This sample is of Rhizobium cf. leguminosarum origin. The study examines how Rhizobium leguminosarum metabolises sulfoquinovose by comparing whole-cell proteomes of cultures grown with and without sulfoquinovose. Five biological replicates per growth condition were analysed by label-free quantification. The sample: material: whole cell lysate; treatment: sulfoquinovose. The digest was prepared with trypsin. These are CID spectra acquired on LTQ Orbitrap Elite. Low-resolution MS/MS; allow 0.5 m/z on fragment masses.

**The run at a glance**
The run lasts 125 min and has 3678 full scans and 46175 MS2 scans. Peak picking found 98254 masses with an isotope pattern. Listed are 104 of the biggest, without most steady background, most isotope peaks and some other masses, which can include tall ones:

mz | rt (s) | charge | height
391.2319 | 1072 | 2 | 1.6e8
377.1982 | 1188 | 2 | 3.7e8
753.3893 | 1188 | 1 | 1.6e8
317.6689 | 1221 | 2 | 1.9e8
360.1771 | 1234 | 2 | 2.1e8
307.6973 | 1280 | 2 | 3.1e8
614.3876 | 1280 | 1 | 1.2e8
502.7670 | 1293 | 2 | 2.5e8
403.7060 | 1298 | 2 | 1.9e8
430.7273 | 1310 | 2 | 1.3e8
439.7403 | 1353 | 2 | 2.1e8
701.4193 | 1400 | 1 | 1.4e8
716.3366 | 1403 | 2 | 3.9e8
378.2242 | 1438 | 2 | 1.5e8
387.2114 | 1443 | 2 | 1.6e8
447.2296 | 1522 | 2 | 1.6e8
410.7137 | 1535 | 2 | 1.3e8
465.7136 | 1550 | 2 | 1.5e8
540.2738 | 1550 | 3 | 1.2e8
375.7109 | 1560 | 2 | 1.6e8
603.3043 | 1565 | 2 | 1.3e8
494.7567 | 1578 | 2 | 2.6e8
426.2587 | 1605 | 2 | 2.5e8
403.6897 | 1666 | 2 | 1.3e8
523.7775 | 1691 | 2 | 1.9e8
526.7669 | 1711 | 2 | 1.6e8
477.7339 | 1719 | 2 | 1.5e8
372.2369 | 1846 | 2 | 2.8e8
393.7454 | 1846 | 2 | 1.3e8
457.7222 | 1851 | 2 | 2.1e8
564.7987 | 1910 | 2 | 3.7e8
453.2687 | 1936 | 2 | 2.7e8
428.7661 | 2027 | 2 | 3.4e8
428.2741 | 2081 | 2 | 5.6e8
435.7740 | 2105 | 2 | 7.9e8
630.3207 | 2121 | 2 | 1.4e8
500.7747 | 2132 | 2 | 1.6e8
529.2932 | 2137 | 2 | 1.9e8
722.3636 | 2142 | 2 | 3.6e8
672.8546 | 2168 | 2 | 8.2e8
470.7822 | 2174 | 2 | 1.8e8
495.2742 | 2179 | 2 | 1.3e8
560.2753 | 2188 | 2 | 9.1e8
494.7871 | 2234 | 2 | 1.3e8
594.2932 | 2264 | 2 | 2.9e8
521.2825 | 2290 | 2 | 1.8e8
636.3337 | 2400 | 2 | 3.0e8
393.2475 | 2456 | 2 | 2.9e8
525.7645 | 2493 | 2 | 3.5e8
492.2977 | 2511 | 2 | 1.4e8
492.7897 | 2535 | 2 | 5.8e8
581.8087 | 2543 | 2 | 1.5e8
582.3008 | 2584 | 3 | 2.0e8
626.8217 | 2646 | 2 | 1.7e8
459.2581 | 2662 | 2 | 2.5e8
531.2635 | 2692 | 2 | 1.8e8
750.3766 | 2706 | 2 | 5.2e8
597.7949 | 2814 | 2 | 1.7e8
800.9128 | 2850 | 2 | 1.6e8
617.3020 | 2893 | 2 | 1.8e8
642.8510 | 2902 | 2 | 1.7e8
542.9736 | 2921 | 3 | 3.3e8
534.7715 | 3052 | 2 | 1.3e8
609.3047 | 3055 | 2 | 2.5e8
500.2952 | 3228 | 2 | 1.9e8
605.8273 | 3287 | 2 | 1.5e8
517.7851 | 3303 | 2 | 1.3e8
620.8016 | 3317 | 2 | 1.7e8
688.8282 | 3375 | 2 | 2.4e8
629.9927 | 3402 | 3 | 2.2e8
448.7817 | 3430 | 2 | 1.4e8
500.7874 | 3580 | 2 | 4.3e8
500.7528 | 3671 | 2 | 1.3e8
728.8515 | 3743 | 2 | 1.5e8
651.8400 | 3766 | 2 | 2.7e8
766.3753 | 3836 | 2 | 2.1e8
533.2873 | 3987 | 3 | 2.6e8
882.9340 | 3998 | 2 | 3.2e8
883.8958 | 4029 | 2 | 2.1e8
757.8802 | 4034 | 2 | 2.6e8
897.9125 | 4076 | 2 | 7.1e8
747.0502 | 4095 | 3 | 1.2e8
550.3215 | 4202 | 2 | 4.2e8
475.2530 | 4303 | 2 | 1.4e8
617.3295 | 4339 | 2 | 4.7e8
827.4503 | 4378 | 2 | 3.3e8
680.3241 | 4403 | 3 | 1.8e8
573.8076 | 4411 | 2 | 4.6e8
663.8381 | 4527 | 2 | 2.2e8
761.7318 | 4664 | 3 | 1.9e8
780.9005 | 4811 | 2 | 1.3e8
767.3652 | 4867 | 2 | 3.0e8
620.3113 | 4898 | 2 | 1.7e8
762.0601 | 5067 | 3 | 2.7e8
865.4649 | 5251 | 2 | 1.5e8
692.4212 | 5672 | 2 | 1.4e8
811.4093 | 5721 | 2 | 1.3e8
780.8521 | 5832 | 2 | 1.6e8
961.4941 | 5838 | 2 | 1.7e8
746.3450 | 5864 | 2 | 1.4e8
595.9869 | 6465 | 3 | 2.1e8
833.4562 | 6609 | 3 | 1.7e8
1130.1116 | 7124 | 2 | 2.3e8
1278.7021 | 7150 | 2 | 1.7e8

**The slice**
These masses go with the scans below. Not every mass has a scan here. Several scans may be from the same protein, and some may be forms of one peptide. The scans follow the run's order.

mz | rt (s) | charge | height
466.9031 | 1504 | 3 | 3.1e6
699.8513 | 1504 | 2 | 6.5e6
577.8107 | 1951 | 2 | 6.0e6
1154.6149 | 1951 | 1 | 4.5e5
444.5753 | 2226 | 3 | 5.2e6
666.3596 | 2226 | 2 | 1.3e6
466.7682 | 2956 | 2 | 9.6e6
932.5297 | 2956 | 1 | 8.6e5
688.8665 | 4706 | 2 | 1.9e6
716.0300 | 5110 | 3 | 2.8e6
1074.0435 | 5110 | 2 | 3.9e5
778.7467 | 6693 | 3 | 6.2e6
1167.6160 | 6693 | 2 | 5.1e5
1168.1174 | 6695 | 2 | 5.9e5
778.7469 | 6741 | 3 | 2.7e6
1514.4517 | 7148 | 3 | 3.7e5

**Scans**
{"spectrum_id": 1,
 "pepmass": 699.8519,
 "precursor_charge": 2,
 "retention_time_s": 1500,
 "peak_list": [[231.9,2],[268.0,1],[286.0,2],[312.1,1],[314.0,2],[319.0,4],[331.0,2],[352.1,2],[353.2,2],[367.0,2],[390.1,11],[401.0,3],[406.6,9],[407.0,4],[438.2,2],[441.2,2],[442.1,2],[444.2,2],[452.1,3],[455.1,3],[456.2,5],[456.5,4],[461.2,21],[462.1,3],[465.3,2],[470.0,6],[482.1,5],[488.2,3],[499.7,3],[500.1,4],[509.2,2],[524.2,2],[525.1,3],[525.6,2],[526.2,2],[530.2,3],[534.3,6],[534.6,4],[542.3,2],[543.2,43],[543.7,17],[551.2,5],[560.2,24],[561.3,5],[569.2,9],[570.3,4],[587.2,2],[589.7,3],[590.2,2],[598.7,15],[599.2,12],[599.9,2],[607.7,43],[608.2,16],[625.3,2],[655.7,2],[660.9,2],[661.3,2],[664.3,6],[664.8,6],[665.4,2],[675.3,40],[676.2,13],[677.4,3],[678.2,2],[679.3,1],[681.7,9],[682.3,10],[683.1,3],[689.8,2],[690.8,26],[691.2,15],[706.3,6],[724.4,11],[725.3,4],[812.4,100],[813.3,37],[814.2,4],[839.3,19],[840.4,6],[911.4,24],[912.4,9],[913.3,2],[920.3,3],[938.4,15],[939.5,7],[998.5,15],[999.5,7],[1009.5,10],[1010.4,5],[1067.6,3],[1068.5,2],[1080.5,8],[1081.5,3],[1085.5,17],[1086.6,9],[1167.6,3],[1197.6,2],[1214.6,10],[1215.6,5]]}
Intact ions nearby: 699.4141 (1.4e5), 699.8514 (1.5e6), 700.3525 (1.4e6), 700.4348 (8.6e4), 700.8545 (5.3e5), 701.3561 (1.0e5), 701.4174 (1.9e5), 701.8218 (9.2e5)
Likeliest peptide: ALESSVHDVAASGR - 99%
Source protein: Arginase (GGI64_003552, A0A7Z0IZ51, Rhizobium leguminosarum)
Peak assignments: [(319.0, "y3"), (390.1, "y4"), (461.2, "y5"), (560.2, "y6"), (675.3, "y7"), (812.4, "y8"), (406.6, "y8++"), (911.4, "y9"), (456.2, "y9++"), (998.5, "y10"), (1085.5, "y11"), (543.2, "y11++"), (1214.6, "y12"), (607.7, "y12++"), (664.3, "y13++"), (488.2, "b5"), (587.2, "b6"), (724.4, "b7"), (839.3, "b8"), (938.4, "b9"), (1009.5, "b10"), (1080.5, "b11"), (1167.6, "b12"), (598.7, "y12-H2O++"), (569.2, "b6-H2O"), (706.3, "b7-H2O"), (690.8, "precursor-H2O++"), (462.1, "y5 isotope"), (561.3, "y6 isotope"), (676.2, "y7 isotope"), (725.3, "b7 isotope"), (813.3, "y8 isotope"), (840.4, "b8 isotope"), (912.4, "y9 isotope"), (939.5, "b9 isotope"), (999.5, "y10 isotope"), (1010.4, "b10 isotope"), (1081.5, "b11 isotope"), (1086.6, "y11 isotope"), (1215.6, "y12 isotope")]

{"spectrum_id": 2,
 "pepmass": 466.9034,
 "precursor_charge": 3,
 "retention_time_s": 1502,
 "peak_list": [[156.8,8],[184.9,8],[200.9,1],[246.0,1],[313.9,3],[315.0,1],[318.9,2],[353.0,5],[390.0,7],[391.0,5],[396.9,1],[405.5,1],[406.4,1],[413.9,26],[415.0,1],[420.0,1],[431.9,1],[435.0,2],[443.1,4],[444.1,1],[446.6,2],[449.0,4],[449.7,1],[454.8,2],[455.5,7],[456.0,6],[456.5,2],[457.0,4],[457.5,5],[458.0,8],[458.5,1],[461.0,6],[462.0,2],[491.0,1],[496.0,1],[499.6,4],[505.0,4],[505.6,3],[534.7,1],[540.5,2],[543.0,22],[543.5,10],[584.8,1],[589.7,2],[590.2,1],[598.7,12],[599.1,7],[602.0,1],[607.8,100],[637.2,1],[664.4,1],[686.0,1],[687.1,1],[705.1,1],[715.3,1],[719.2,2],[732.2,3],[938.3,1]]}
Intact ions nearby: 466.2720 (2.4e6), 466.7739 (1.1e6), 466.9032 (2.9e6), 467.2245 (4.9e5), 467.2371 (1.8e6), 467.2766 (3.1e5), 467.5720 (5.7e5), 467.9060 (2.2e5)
Same neutral mass as scan 1, in a different charge state and at about the same time. Shared peaks include scan 1's y4, y9++, y11++ and y12++.
Likeliest peptide: ALESSVHDVAASGR - 99%
Source protein: Arginase (GGI64_003552, A0A7Z0IZ51, Rhizobium leguminosarum)
Peak assignments: [(390.0, "y4"), (456.0, "y9++"), (499.6, "y10++"), (543.5, "y11++"), (607.8, "y12++"), (184.9, "b2"), (313.9, "b3"), (505.0, "b10++"), (540.5, "b11++"), (598.7, "y12-H2O++"), (156.8, "a2 or y1-H2O")]

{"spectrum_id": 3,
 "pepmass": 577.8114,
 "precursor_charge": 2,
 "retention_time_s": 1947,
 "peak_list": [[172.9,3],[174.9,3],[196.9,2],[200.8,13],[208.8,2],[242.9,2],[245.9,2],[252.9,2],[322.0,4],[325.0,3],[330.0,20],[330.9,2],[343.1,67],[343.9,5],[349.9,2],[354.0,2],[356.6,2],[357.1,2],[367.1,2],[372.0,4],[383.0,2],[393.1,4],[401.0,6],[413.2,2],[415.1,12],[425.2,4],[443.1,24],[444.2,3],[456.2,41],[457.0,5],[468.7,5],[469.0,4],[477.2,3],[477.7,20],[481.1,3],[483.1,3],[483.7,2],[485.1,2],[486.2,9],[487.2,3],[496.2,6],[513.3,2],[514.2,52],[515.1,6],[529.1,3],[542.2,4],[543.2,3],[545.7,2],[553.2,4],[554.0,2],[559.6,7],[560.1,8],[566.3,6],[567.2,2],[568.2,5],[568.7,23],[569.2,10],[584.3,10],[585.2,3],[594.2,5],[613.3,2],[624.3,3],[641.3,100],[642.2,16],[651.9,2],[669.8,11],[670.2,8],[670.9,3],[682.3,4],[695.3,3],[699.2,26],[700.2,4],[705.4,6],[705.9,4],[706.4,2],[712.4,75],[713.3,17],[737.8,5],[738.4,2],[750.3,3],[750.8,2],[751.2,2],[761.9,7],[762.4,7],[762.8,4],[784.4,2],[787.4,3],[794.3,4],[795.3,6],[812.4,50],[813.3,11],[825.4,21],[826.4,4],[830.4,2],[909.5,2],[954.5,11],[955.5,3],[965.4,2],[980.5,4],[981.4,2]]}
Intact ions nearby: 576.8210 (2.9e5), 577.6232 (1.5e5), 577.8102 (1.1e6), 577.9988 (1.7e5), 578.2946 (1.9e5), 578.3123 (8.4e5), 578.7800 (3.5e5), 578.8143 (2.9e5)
Likeliest peptide: AEEIAGQLPAR - 99%
Source protein: Lipopolysaccharide assembly protein A domain-containing protein (A4A59_27295, A0A154ICX5, Rhizobium leguminosarum)
Peak assignments: [(174.9, "y1"), (343.1, "y3"), (456.2, "y4"), (584.3, "y5"), (641.3, "y6"), (712.4, "y7"), (825.4, "y8"), (954.5, "y9"), (477.7, "y9++"), (330.0, "b3"), (443.1, "b4"), (514.2, "b5"), (699.2, "b7"), (812.4, "b8"), (909.5, "b9"), (980.5, "b10"), (566.3, "y5-H2O"), (624.3, "y6-NH3"), (425.2, "b4-H2O"), (496.2, "b5-H2O"), (553.2, "b6-H2O"), (794.3, "b8-H2O"), (795.3, "b8-NH3"), (172.9, "a2"), (415.1, "a4"), (486.2, "a5"), (784.4, "a8"), (568.7, "precursor-H2O++"), (444.2, "b4 isotope"), (457.0, "y4 isotope"), (515.1, "b5 isotope"), (585.2, "y5 isotope"), (642.2, "y6 isotope"), (700.2, "b7 isotope"), (713.3, "y7 isotope"), (813.3, "b8 isotope"), (826.4, "y8 isotope"), (955.5, "y9 isotope"), (981.4, "b10 isotope")]

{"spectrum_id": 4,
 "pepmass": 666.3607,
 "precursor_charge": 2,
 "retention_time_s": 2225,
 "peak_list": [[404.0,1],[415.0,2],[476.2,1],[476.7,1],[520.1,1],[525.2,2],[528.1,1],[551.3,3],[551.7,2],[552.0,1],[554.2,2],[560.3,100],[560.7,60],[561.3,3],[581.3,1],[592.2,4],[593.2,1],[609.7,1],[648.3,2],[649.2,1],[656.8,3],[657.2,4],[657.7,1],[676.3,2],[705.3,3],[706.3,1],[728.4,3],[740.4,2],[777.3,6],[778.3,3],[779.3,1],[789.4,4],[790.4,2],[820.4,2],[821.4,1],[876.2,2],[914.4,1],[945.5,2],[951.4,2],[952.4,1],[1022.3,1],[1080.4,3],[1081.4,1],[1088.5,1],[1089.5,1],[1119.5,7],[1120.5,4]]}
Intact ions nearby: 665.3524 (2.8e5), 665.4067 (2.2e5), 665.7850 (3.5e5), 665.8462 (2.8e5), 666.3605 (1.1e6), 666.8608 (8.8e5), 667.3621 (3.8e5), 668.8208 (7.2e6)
Likeliest peptide: IVPAMDLPNHPK - 99%
Source protein: Arginase (GGI64_003552, A0A7Z0IZ51, Rhizobium leguminosarum)
Peak assignments: [(592.2, "y5"), (705.3, "y6"), (820.4, "y7"), (1119.5, "y10"), (560.3, "y10++"), (551.3, "y10-H2O++"), (593.2, "y5 isotope"), (706.3, "y6 isotope"), (821.4, "y7 isotope"), (1120.5, "y10 isotope")]

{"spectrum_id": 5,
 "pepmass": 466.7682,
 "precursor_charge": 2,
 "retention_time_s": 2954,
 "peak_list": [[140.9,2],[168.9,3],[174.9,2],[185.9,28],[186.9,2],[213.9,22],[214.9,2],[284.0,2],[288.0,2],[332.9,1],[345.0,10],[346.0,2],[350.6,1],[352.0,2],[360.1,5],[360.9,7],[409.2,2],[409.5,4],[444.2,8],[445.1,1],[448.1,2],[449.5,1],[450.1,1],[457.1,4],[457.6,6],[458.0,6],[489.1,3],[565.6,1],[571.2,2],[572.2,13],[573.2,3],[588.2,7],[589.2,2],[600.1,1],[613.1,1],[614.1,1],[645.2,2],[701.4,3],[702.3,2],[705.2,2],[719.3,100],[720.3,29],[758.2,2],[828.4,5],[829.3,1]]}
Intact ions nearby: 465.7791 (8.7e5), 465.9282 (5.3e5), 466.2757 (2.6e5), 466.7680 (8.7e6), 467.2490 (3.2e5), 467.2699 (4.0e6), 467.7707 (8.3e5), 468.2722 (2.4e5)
Likeliest peptide: NVFQVGIR - 99%
Source protein: Arginase (GGI64_003552, A0A7Z0IZ51, Rhizobium leguminosarum)
Peak assignments: [(288.0, "y2"), (345.0, "y3"), (444.2, "y4"), (572.2, "y5"), (719.3, "y6"), (360.1, "y6++"), (409.5, "y7++"), (213.9, "b2"), (360.9, "b3"), (489.1, "b4"), (588.2, "b5"), (645.2, "b6"), (758.2, "b7"), (571.2, "b5-NH3"), (185.9, "a2"), (457.6, "precursor-H2O++"), (445.1, "y4 isotope"), (573.2, "y5 isotope"), (589.2, "b5 isotope"), (720.3, "y6 isotope")]

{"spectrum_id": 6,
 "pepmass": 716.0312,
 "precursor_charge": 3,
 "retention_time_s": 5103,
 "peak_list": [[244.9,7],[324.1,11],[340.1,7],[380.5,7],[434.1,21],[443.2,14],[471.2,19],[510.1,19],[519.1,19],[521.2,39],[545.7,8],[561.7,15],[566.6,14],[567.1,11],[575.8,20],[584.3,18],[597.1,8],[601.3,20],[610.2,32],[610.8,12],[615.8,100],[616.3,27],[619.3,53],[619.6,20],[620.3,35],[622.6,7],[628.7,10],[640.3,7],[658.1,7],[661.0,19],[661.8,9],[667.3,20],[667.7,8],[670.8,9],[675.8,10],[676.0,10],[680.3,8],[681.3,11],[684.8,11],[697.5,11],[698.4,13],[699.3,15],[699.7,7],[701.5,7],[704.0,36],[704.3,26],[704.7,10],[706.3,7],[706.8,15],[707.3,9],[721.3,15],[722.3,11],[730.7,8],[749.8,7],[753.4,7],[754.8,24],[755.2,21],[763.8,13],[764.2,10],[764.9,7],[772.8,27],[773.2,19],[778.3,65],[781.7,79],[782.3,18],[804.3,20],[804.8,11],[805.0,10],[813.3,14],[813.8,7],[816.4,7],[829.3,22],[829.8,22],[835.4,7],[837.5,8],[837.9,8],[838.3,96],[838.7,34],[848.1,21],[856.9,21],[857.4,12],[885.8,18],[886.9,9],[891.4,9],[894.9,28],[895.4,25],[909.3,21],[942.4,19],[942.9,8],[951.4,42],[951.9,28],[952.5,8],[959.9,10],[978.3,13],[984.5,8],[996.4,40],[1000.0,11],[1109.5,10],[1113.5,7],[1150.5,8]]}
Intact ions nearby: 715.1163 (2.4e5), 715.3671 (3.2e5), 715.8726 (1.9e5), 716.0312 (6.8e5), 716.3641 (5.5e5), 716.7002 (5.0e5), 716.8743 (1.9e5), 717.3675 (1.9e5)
Likeliest peptide: FPLILGGDHSLSMGTVSGMAR - 99%
Source protein: a variant or close relative of Arginase (GGI64_003552, A0A7Z0IZ51, Rhizobium leguminosarum)
Peak assignments: [(434.1, "y4"), (521.2, "y5"), (620.3, "y6"), (721.3, "y7"), (778.3, "y8"), (909.3, "y9"), (996.4, "y10"), (1109.5, "y11"), (753.4, "y15++"), (781.7, "y16++"), (838.3, "y17++"), (894.9, "y18++"), (951.9, "y19++"), (1000.0, "y20++"), (471.2, "b4"), (584.3, "b5"), (698.4, "b7"), (519.1, "b10++"), (1150.5, "b11"), (575.8, "b11++"), (619.3, "b12++"), (684.8, "b13++"), (763.8, "b15++"), (856.9, "b17++"), (340.1, "b3-H2O"), (680.3, "b7-H2O"), (610.2, "b12-H2O++"), (676.0, "b13-H2O++"), (848.1, "b17-H2O++"), (443.2, "a4"), (667.3, "y13++ or y20+++"), (704.3, "y7-NH3 or b14-H2O++"), (813.3, "b8 or b16++")]

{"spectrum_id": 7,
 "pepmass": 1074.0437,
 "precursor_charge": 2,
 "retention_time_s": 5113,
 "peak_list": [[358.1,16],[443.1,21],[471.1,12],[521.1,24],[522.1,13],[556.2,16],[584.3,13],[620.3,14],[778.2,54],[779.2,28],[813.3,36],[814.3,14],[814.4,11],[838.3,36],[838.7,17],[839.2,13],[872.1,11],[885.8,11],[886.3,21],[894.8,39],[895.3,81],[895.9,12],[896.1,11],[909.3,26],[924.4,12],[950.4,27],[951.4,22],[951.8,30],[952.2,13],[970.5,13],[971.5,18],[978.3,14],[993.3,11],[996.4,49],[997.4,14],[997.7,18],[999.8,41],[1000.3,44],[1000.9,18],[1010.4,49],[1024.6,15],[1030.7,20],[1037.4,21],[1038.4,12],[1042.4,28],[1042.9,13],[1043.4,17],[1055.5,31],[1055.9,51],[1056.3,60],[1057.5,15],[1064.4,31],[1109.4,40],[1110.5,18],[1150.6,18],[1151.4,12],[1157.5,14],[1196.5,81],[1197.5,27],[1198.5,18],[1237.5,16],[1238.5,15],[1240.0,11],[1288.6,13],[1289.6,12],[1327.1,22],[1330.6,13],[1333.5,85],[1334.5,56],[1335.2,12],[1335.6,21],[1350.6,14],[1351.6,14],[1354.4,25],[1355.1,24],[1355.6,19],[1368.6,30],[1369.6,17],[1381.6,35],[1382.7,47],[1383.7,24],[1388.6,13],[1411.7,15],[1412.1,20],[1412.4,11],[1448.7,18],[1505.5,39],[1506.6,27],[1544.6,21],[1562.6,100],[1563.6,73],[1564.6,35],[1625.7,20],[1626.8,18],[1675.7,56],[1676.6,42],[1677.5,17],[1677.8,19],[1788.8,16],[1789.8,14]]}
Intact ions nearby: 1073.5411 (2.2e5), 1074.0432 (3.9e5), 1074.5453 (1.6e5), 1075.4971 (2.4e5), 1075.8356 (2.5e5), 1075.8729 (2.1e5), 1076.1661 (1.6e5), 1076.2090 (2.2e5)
Likeliest peptide: FPLILGGDHSLSMGTVSGMAR selected as M+1 - 99%
Source protein: a variant or close relative of Arginase (GGI64_003552, A0A7Z0IZ51, Rhizobium leguminosarum)
Peak assignments: [(521.1, "y5"), (620.3, "y6"), (778.2, "y8"), (909.3, "y9"), (996.4, "y10"), (1109.4, "y11"), (1196.5, "y12"), (1333.5, "y13"), (1448.7, "y14"), (1505.5, "y15"), (1562.6, "y16"), (1675.7, "y17"), (838.3, "y17++"), (1788.8, "y18"), (895.3, "y18++"), (1000.3, "y20++"), (358.1, "b3"), (471.1, "b4"), (584.3, "b5"), (813.3, "b8"), (950.4, "b9"), (1037.4, "b10"), (1150.6, "b11"), (1237.5, "b12"), (1368.6, "b13"), (1625.7, "b16"), (978.3, "y10-H2O"), (1544.6, "y16-H2O"), (1350.6, "b13-H2O"), (1064.4, "precursor-H2O++"), (779.2, "y8 isotope"), (814.3, "b8 isotope"), (997.4, "y10 isotope"), (1038.4, "b10 isotope"), (1110.5, "y11 isotope"), (1151.4, "b11 isotope"), (1197.5, "y12 isotope"), (1238.5, "b12 isotope"), (1334.5, "y13 isotope"), (1351.6, "b13-H2O isotope"), (1369.6, "b13 isotope"), (1506.6, "y15 isotope"), (1563.6, "y16 isotope"), (1626.8, "b16 isotope"), (1676.6, "y17 isotope"), (1789.8, "y18 isotope")]

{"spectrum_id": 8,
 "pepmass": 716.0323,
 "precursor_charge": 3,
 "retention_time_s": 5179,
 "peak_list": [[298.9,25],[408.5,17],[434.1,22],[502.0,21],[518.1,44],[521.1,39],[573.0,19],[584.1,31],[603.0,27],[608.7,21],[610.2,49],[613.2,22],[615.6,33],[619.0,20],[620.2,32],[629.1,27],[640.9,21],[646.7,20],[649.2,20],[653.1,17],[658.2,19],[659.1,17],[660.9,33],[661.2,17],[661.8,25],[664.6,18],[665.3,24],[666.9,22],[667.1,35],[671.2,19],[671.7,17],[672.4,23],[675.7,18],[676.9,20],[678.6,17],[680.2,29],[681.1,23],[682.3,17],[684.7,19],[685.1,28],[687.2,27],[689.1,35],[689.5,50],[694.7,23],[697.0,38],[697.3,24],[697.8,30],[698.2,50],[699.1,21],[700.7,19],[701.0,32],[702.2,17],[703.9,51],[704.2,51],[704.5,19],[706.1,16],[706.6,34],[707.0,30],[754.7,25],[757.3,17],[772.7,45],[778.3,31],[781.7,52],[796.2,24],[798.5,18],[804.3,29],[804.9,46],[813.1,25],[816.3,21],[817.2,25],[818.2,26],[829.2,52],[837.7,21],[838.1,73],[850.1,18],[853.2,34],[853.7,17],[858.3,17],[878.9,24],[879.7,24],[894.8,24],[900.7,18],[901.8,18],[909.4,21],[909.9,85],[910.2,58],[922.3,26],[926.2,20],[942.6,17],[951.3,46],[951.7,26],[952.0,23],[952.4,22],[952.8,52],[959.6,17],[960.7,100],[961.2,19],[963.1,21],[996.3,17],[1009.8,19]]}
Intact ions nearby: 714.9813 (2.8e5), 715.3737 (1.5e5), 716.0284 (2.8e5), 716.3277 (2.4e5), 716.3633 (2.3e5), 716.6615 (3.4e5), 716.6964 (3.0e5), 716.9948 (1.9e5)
Same precursor as scan 6. Recurring here: scan 6's y6, y8, y9, y10, y16++, y17++, y18++ and y19++.
Likeliest peptide: FPLILGGDHSLSMGTVSGMAR - 98%
Source protein: a variant or close relative of Arginase (GGI64_003552, A0A7Z0IZ51, Rhizobium leguminosarum)
Peak assignments: [(434.1, "y4"), (521.1, "y5"), (620.2, "y6"), (778.3, "y8"), (909.4, "y9"), (996.3, "y10"), (781.7, "y16++"), (838.1, "y17++"), (894.8, "y18++"), (951.7, "y19++"), (584.1, "b5"), (698.2, "b7"), (684.7, "b13++"), (680.2, "b7-H2O"), (667.1, "y13++ or y20+++"), (699.1, "b7 isotope")]

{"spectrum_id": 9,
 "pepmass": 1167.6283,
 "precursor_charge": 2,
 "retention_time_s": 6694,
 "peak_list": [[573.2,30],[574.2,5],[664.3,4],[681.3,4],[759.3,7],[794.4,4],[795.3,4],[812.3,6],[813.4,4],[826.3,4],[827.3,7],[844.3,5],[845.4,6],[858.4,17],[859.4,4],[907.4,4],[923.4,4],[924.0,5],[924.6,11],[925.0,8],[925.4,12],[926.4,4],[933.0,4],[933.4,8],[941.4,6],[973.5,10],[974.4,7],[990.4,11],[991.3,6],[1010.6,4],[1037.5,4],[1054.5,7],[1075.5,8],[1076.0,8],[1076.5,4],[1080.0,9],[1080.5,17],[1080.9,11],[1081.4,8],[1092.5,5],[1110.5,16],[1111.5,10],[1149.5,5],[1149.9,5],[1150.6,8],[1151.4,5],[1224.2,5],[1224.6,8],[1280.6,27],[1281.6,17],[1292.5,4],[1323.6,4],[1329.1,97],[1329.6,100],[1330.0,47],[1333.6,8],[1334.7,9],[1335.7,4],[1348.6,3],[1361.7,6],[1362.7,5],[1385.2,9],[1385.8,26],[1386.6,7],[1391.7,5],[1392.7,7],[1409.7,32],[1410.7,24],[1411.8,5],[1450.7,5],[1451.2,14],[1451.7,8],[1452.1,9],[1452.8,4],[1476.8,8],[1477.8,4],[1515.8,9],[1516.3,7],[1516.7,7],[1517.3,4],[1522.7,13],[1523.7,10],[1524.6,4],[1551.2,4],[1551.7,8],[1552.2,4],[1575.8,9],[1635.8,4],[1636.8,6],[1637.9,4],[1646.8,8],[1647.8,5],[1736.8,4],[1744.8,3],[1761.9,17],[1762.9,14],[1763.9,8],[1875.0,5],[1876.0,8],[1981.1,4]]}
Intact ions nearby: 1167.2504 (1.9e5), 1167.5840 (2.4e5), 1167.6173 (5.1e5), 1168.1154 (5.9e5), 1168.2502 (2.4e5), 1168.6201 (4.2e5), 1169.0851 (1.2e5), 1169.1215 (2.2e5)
Likeliest peptide: IAGIDQTLIELGHDVADLGDLR - 90%
Source protein: Arginase (GGI64_003552, A0A7Z0IZ51, Rhizobium leguminosarum)
Peak assignments: [(573.2, "y5"), (759.3, "y7"), (858.4, "y8"), (973.5, "y9"), (1110.5, "y10"), (1280.6, "y12"), (1409.7, "y13"), (1522.7, "y14"), (1635.8, "y15"), (1736.8, "y16"), (933.0, "y17++"), (990.4, "y18++"), (1075.5, "y20++"), (812.3, "b8"), (925.4, "b9"), (1054.5, "b10"), (1224.6, "b12"), (1361.7, "b13"), (1476.8, "b14"), (1575.8, "b15"), (1646.8, "b16"), (1761.9, "b17"), (1875.0, "b18"), (1080.5, "b21++"), (1092.5, "y10-H2O"), (1149.5, "y11-H2O"), (1391.7, "y13-H2O"), (1392.7, "y13-NH3"), (681.3, "b7-H2O"), (794.4, "b8-H2O"), (795.3, "b8-NH3"), (907.4, "b9-H2O"), (1037.5, "b10-NH3"), (1150.6, "b11-NH3"), (1744.8, "b17-NH3"), (574.2, "y5 isotope"), (813.4, "b8 isotope"), (859.4, "y8 isotope"), (926.4, "b9 isotope"), (974.4, "y9 isotope"), (1111.5, "y10 isotope"), (1151.4, "b11-NH3 isotope"), (1281.6, "y12 isotope"), (1362.7, "b13 isotope"), (1410.7, "y13 isotope"), (1477.8, "b14 isotope"), (1523.7, "y14 isotope"), (1647.8, "b16 isotope"), (1762.9, "b17 isotope")]

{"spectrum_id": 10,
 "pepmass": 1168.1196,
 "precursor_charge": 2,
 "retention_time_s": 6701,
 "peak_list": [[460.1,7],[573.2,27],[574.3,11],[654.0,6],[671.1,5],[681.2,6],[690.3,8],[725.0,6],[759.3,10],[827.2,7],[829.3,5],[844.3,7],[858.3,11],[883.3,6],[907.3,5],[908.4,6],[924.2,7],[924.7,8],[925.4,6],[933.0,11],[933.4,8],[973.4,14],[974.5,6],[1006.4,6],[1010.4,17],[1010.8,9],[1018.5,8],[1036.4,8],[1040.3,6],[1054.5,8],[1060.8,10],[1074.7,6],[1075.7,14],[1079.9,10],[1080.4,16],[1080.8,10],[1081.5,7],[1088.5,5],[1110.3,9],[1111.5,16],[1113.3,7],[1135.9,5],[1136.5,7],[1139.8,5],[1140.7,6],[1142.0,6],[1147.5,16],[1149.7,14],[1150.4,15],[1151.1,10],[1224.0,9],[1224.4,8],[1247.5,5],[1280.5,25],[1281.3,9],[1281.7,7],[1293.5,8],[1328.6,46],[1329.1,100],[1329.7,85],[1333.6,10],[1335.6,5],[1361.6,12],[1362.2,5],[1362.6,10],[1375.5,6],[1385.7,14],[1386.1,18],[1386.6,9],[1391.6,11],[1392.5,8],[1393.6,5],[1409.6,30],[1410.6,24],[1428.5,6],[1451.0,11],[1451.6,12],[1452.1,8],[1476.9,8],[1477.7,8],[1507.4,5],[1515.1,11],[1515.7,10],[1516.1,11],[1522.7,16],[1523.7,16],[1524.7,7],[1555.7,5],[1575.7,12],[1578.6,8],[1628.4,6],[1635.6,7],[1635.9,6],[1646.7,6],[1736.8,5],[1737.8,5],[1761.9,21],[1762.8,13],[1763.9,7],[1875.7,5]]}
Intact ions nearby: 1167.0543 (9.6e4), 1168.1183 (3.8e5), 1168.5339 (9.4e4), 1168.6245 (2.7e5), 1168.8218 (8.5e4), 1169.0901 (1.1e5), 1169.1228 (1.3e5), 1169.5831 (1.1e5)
Likeliest peptide: IAGIDQTLIELGHDVADLGDLR selected as M+1 - 99%
Source protein: Arginase (GGI64_003552, A0A7Z0IZ51, Rhizobium leguminosarum)
Peak assignments: [(460.1, "y4"), (573.2, "y5"), (759.3, "y7"), (858.3, "y8"), (973.4, "y9"), (1110.3, "y10"), (1280.5, "y12"), (1409.6, "y13"), (1522.7, "y14"), (1635.9, "y15"), (1736.8, "y16"), (933.0, "y17++"), (1075.7, "y20++"), (1111.5, "y21++"), (1054.5, "b10"), (1361.6, "b13"), (1575.7, "b15"), (1646.7, "b16"), (1761.9, "b17"), (1391.6, "y13-H2O"), (681.2, "b7-H2O"), (908.4, "b9-NH3"), (574.3, "y5 isotope"), (974.5, "y9 isotope"), (1392.5, "y13-H2O isotope"), (1410.6, "y13 isotope"), (1523.7, "y14 isotope"), (1737.8, "y16 isotope"), (1762.8, "b17 isotope")]

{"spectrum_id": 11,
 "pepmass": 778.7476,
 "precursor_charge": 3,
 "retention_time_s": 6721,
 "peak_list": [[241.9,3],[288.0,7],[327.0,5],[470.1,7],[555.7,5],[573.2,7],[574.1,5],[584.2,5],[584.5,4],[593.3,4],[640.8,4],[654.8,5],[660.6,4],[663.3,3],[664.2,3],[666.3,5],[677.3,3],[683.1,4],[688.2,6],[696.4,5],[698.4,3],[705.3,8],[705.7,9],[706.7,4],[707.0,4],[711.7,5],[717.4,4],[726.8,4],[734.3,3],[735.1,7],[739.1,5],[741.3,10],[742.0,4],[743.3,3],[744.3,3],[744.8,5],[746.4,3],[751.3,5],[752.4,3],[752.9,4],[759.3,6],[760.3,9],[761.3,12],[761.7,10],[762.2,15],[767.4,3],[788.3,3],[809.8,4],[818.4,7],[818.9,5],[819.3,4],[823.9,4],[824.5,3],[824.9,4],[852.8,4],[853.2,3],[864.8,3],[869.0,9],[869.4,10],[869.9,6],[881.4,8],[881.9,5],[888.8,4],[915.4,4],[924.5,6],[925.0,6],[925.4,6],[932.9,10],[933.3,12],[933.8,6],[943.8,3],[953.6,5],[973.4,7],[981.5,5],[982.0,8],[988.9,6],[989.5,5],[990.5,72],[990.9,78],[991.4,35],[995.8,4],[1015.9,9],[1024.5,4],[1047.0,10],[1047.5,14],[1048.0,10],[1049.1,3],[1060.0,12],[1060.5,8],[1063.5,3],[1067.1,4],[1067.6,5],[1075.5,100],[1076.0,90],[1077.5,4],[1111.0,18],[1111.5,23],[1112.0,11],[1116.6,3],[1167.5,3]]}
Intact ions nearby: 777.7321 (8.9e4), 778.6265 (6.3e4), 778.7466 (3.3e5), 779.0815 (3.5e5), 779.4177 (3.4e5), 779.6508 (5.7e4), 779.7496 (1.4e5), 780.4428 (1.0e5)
The same neutral mass as scan 9, in a different charge state and at about the same time. Shared peaks include scan 9's y9, y17++ and y20++.
Likeliest peptide: IAGIDQTLIELGHDVADLGDLR - 99%
Source protein: Arginase (GGI64_003552, A0A7Z0IZ51, Rhizobium leguminosarum)
Peak assignments: [(973.4, "y9"), (705.7, "y13++"), (762.2, "y14++"), (869.4, "y16++"), (933.3, "y17++"), (990.9, "y18++"), (1047.5, "y19++"), (1075.5, "y20++"), (1111.5, "y21++"), (741.3, "y7-H2O or y21+++"), (982.0, "y18-NH3++ or y18-H2O++")]

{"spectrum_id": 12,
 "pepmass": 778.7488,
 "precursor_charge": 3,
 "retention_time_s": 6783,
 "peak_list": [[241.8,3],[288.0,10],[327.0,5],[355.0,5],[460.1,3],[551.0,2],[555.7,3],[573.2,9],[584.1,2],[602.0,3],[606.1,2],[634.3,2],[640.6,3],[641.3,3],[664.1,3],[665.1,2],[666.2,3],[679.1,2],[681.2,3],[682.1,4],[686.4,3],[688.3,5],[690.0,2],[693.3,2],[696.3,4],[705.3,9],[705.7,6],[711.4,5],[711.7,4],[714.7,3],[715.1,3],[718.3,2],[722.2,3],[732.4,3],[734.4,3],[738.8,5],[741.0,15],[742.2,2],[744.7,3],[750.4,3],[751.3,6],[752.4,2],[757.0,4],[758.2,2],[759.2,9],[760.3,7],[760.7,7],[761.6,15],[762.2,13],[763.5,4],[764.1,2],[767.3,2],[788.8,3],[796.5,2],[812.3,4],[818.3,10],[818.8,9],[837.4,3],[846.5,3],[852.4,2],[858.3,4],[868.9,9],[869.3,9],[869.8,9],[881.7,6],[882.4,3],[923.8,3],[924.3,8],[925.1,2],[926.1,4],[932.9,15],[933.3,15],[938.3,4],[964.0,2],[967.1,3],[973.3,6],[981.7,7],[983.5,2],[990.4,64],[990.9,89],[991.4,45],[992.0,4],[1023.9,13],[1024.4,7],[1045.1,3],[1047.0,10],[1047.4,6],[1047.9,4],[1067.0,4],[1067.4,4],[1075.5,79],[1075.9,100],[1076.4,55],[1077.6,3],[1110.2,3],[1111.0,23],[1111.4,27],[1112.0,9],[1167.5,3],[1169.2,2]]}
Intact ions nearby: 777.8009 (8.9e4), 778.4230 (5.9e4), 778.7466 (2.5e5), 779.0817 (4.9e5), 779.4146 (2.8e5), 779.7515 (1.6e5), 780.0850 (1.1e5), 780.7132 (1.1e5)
Same precursor as scan 11. Shared peaks include that scan's y9, y13++, y17++, y18++, y20++ and y21++.
Likeliest peptide: IAGIDQTLIELGHDVADLGDLR - 99%
Source protein: Arginase (GGI64_003552, A0A7Z0IZ51, Rhizobium leguminosarum)
Peak assignments: [(288.0, "y2"), (460.1, "y4"), (573.2, "y5"), (688.3, "y6"), (759.2, "y7"), (858.3, "y8"), (973.3, "y9"), (705.3, "y13++"), (761.6, "y14++"), (818.3, "y15++"), (868.9, "y16++"), (932.9, "y17++"), (990.9, "y18++"), (1047.0, "y19++"), (1075.9, "y20++"), (1111.4, "y21++"), (741.0, "y21+++"), (355.0, "b4"), (812.3, "b8"), (1023.9, "b20++")]

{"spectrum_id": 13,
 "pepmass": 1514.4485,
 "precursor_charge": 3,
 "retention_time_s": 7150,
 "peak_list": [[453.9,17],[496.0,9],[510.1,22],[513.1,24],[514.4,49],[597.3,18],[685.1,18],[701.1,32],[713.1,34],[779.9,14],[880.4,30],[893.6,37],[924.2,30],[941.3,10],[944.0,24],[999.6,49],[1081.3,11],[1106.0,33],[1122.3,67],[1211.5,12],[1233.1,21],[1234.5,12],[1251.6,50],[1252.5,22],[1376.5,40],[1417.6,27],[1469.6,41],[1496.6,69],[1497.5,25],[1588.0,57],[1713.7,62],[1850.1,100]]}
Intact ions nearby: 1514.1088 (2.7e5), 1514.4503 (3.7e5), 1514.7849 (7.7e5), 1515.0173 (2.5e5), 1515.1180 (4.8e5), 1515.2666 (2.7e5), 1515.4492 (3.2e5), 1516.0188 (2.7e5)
Likeliest peptide: no reliable match

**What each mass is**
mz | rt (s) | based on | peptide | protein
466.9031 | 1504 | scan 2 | ALESSVHDVAASGR | Arginase (A0A7Z0IZ51)
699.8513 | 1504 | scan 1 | ALESSVHDVAASGR | Arginase (A0A7Z0IZ51)
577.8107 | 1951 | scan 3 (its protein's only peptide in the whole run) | AEEIAGQLPAR | Lipopolysaccharide assembly protein A domain-containing protein (A0A154ICX5) (rests on one peptide)
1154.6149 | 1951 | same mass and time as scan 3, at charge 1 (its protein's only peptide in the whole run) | AEEIAGQLPAR | Lipopolysaccharide assembly protein A domain-containing protein (A0A154ICX5) (rests on one peptide)
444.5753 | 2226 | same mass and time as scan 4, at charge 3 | IVPAMDLPNHPK | Arginase (A0A7Z0IZ51)
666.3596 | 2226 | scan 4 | IVPAMDLPNHPK | Arginase (A0A7Z0IZ51)
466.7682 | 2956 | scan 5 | NVFQVGIR | Arginase (A0A7Z0IZ51)
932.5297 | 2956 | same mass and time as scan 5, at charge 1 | NVFQVGIR | Arginase (A0A7Z0IZ51)
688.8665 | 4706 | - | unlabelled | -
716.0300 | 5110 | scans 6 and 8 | FPLILGGDHSLSMGTVSGMAR | a variant or close relative of Arginase (A0A7Z0IZ51)
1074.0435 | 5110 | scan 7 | FPLILGGDHSLSMGTVSGMAR selected as M+1 | a variant or close relative of Arginase (A0A7Z0IZ51)
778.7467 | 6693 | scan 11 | IAGIDQTLIELGHDVADLGDLR | Arginase (A0A7Z0IZ51)
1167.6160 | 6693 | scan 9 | IAGIDQTLIELGHDVADLGDLR | Arginase (A0A7Z0IZ51)
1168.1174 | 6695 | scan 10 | IAGIDQTLIELGHDVADLGDLR selected as M+1 | Arginase (A0A7Z0IZ51)
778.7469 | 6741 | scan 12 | IAGIDQTLIELGHDVADLGDLR | Arginase (A0A7Z0IZ51)
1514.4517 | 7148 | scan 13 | unlabelled | -

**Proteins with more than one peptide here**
- Scans 1, 2, 4, 5, 6, 7, 8, 9, 10, 11 and 12: 5 peptides of Arginase (GGI64_003552, A0A7Z0IZ51, Rhizobium leguminosarum) or of its close relatives.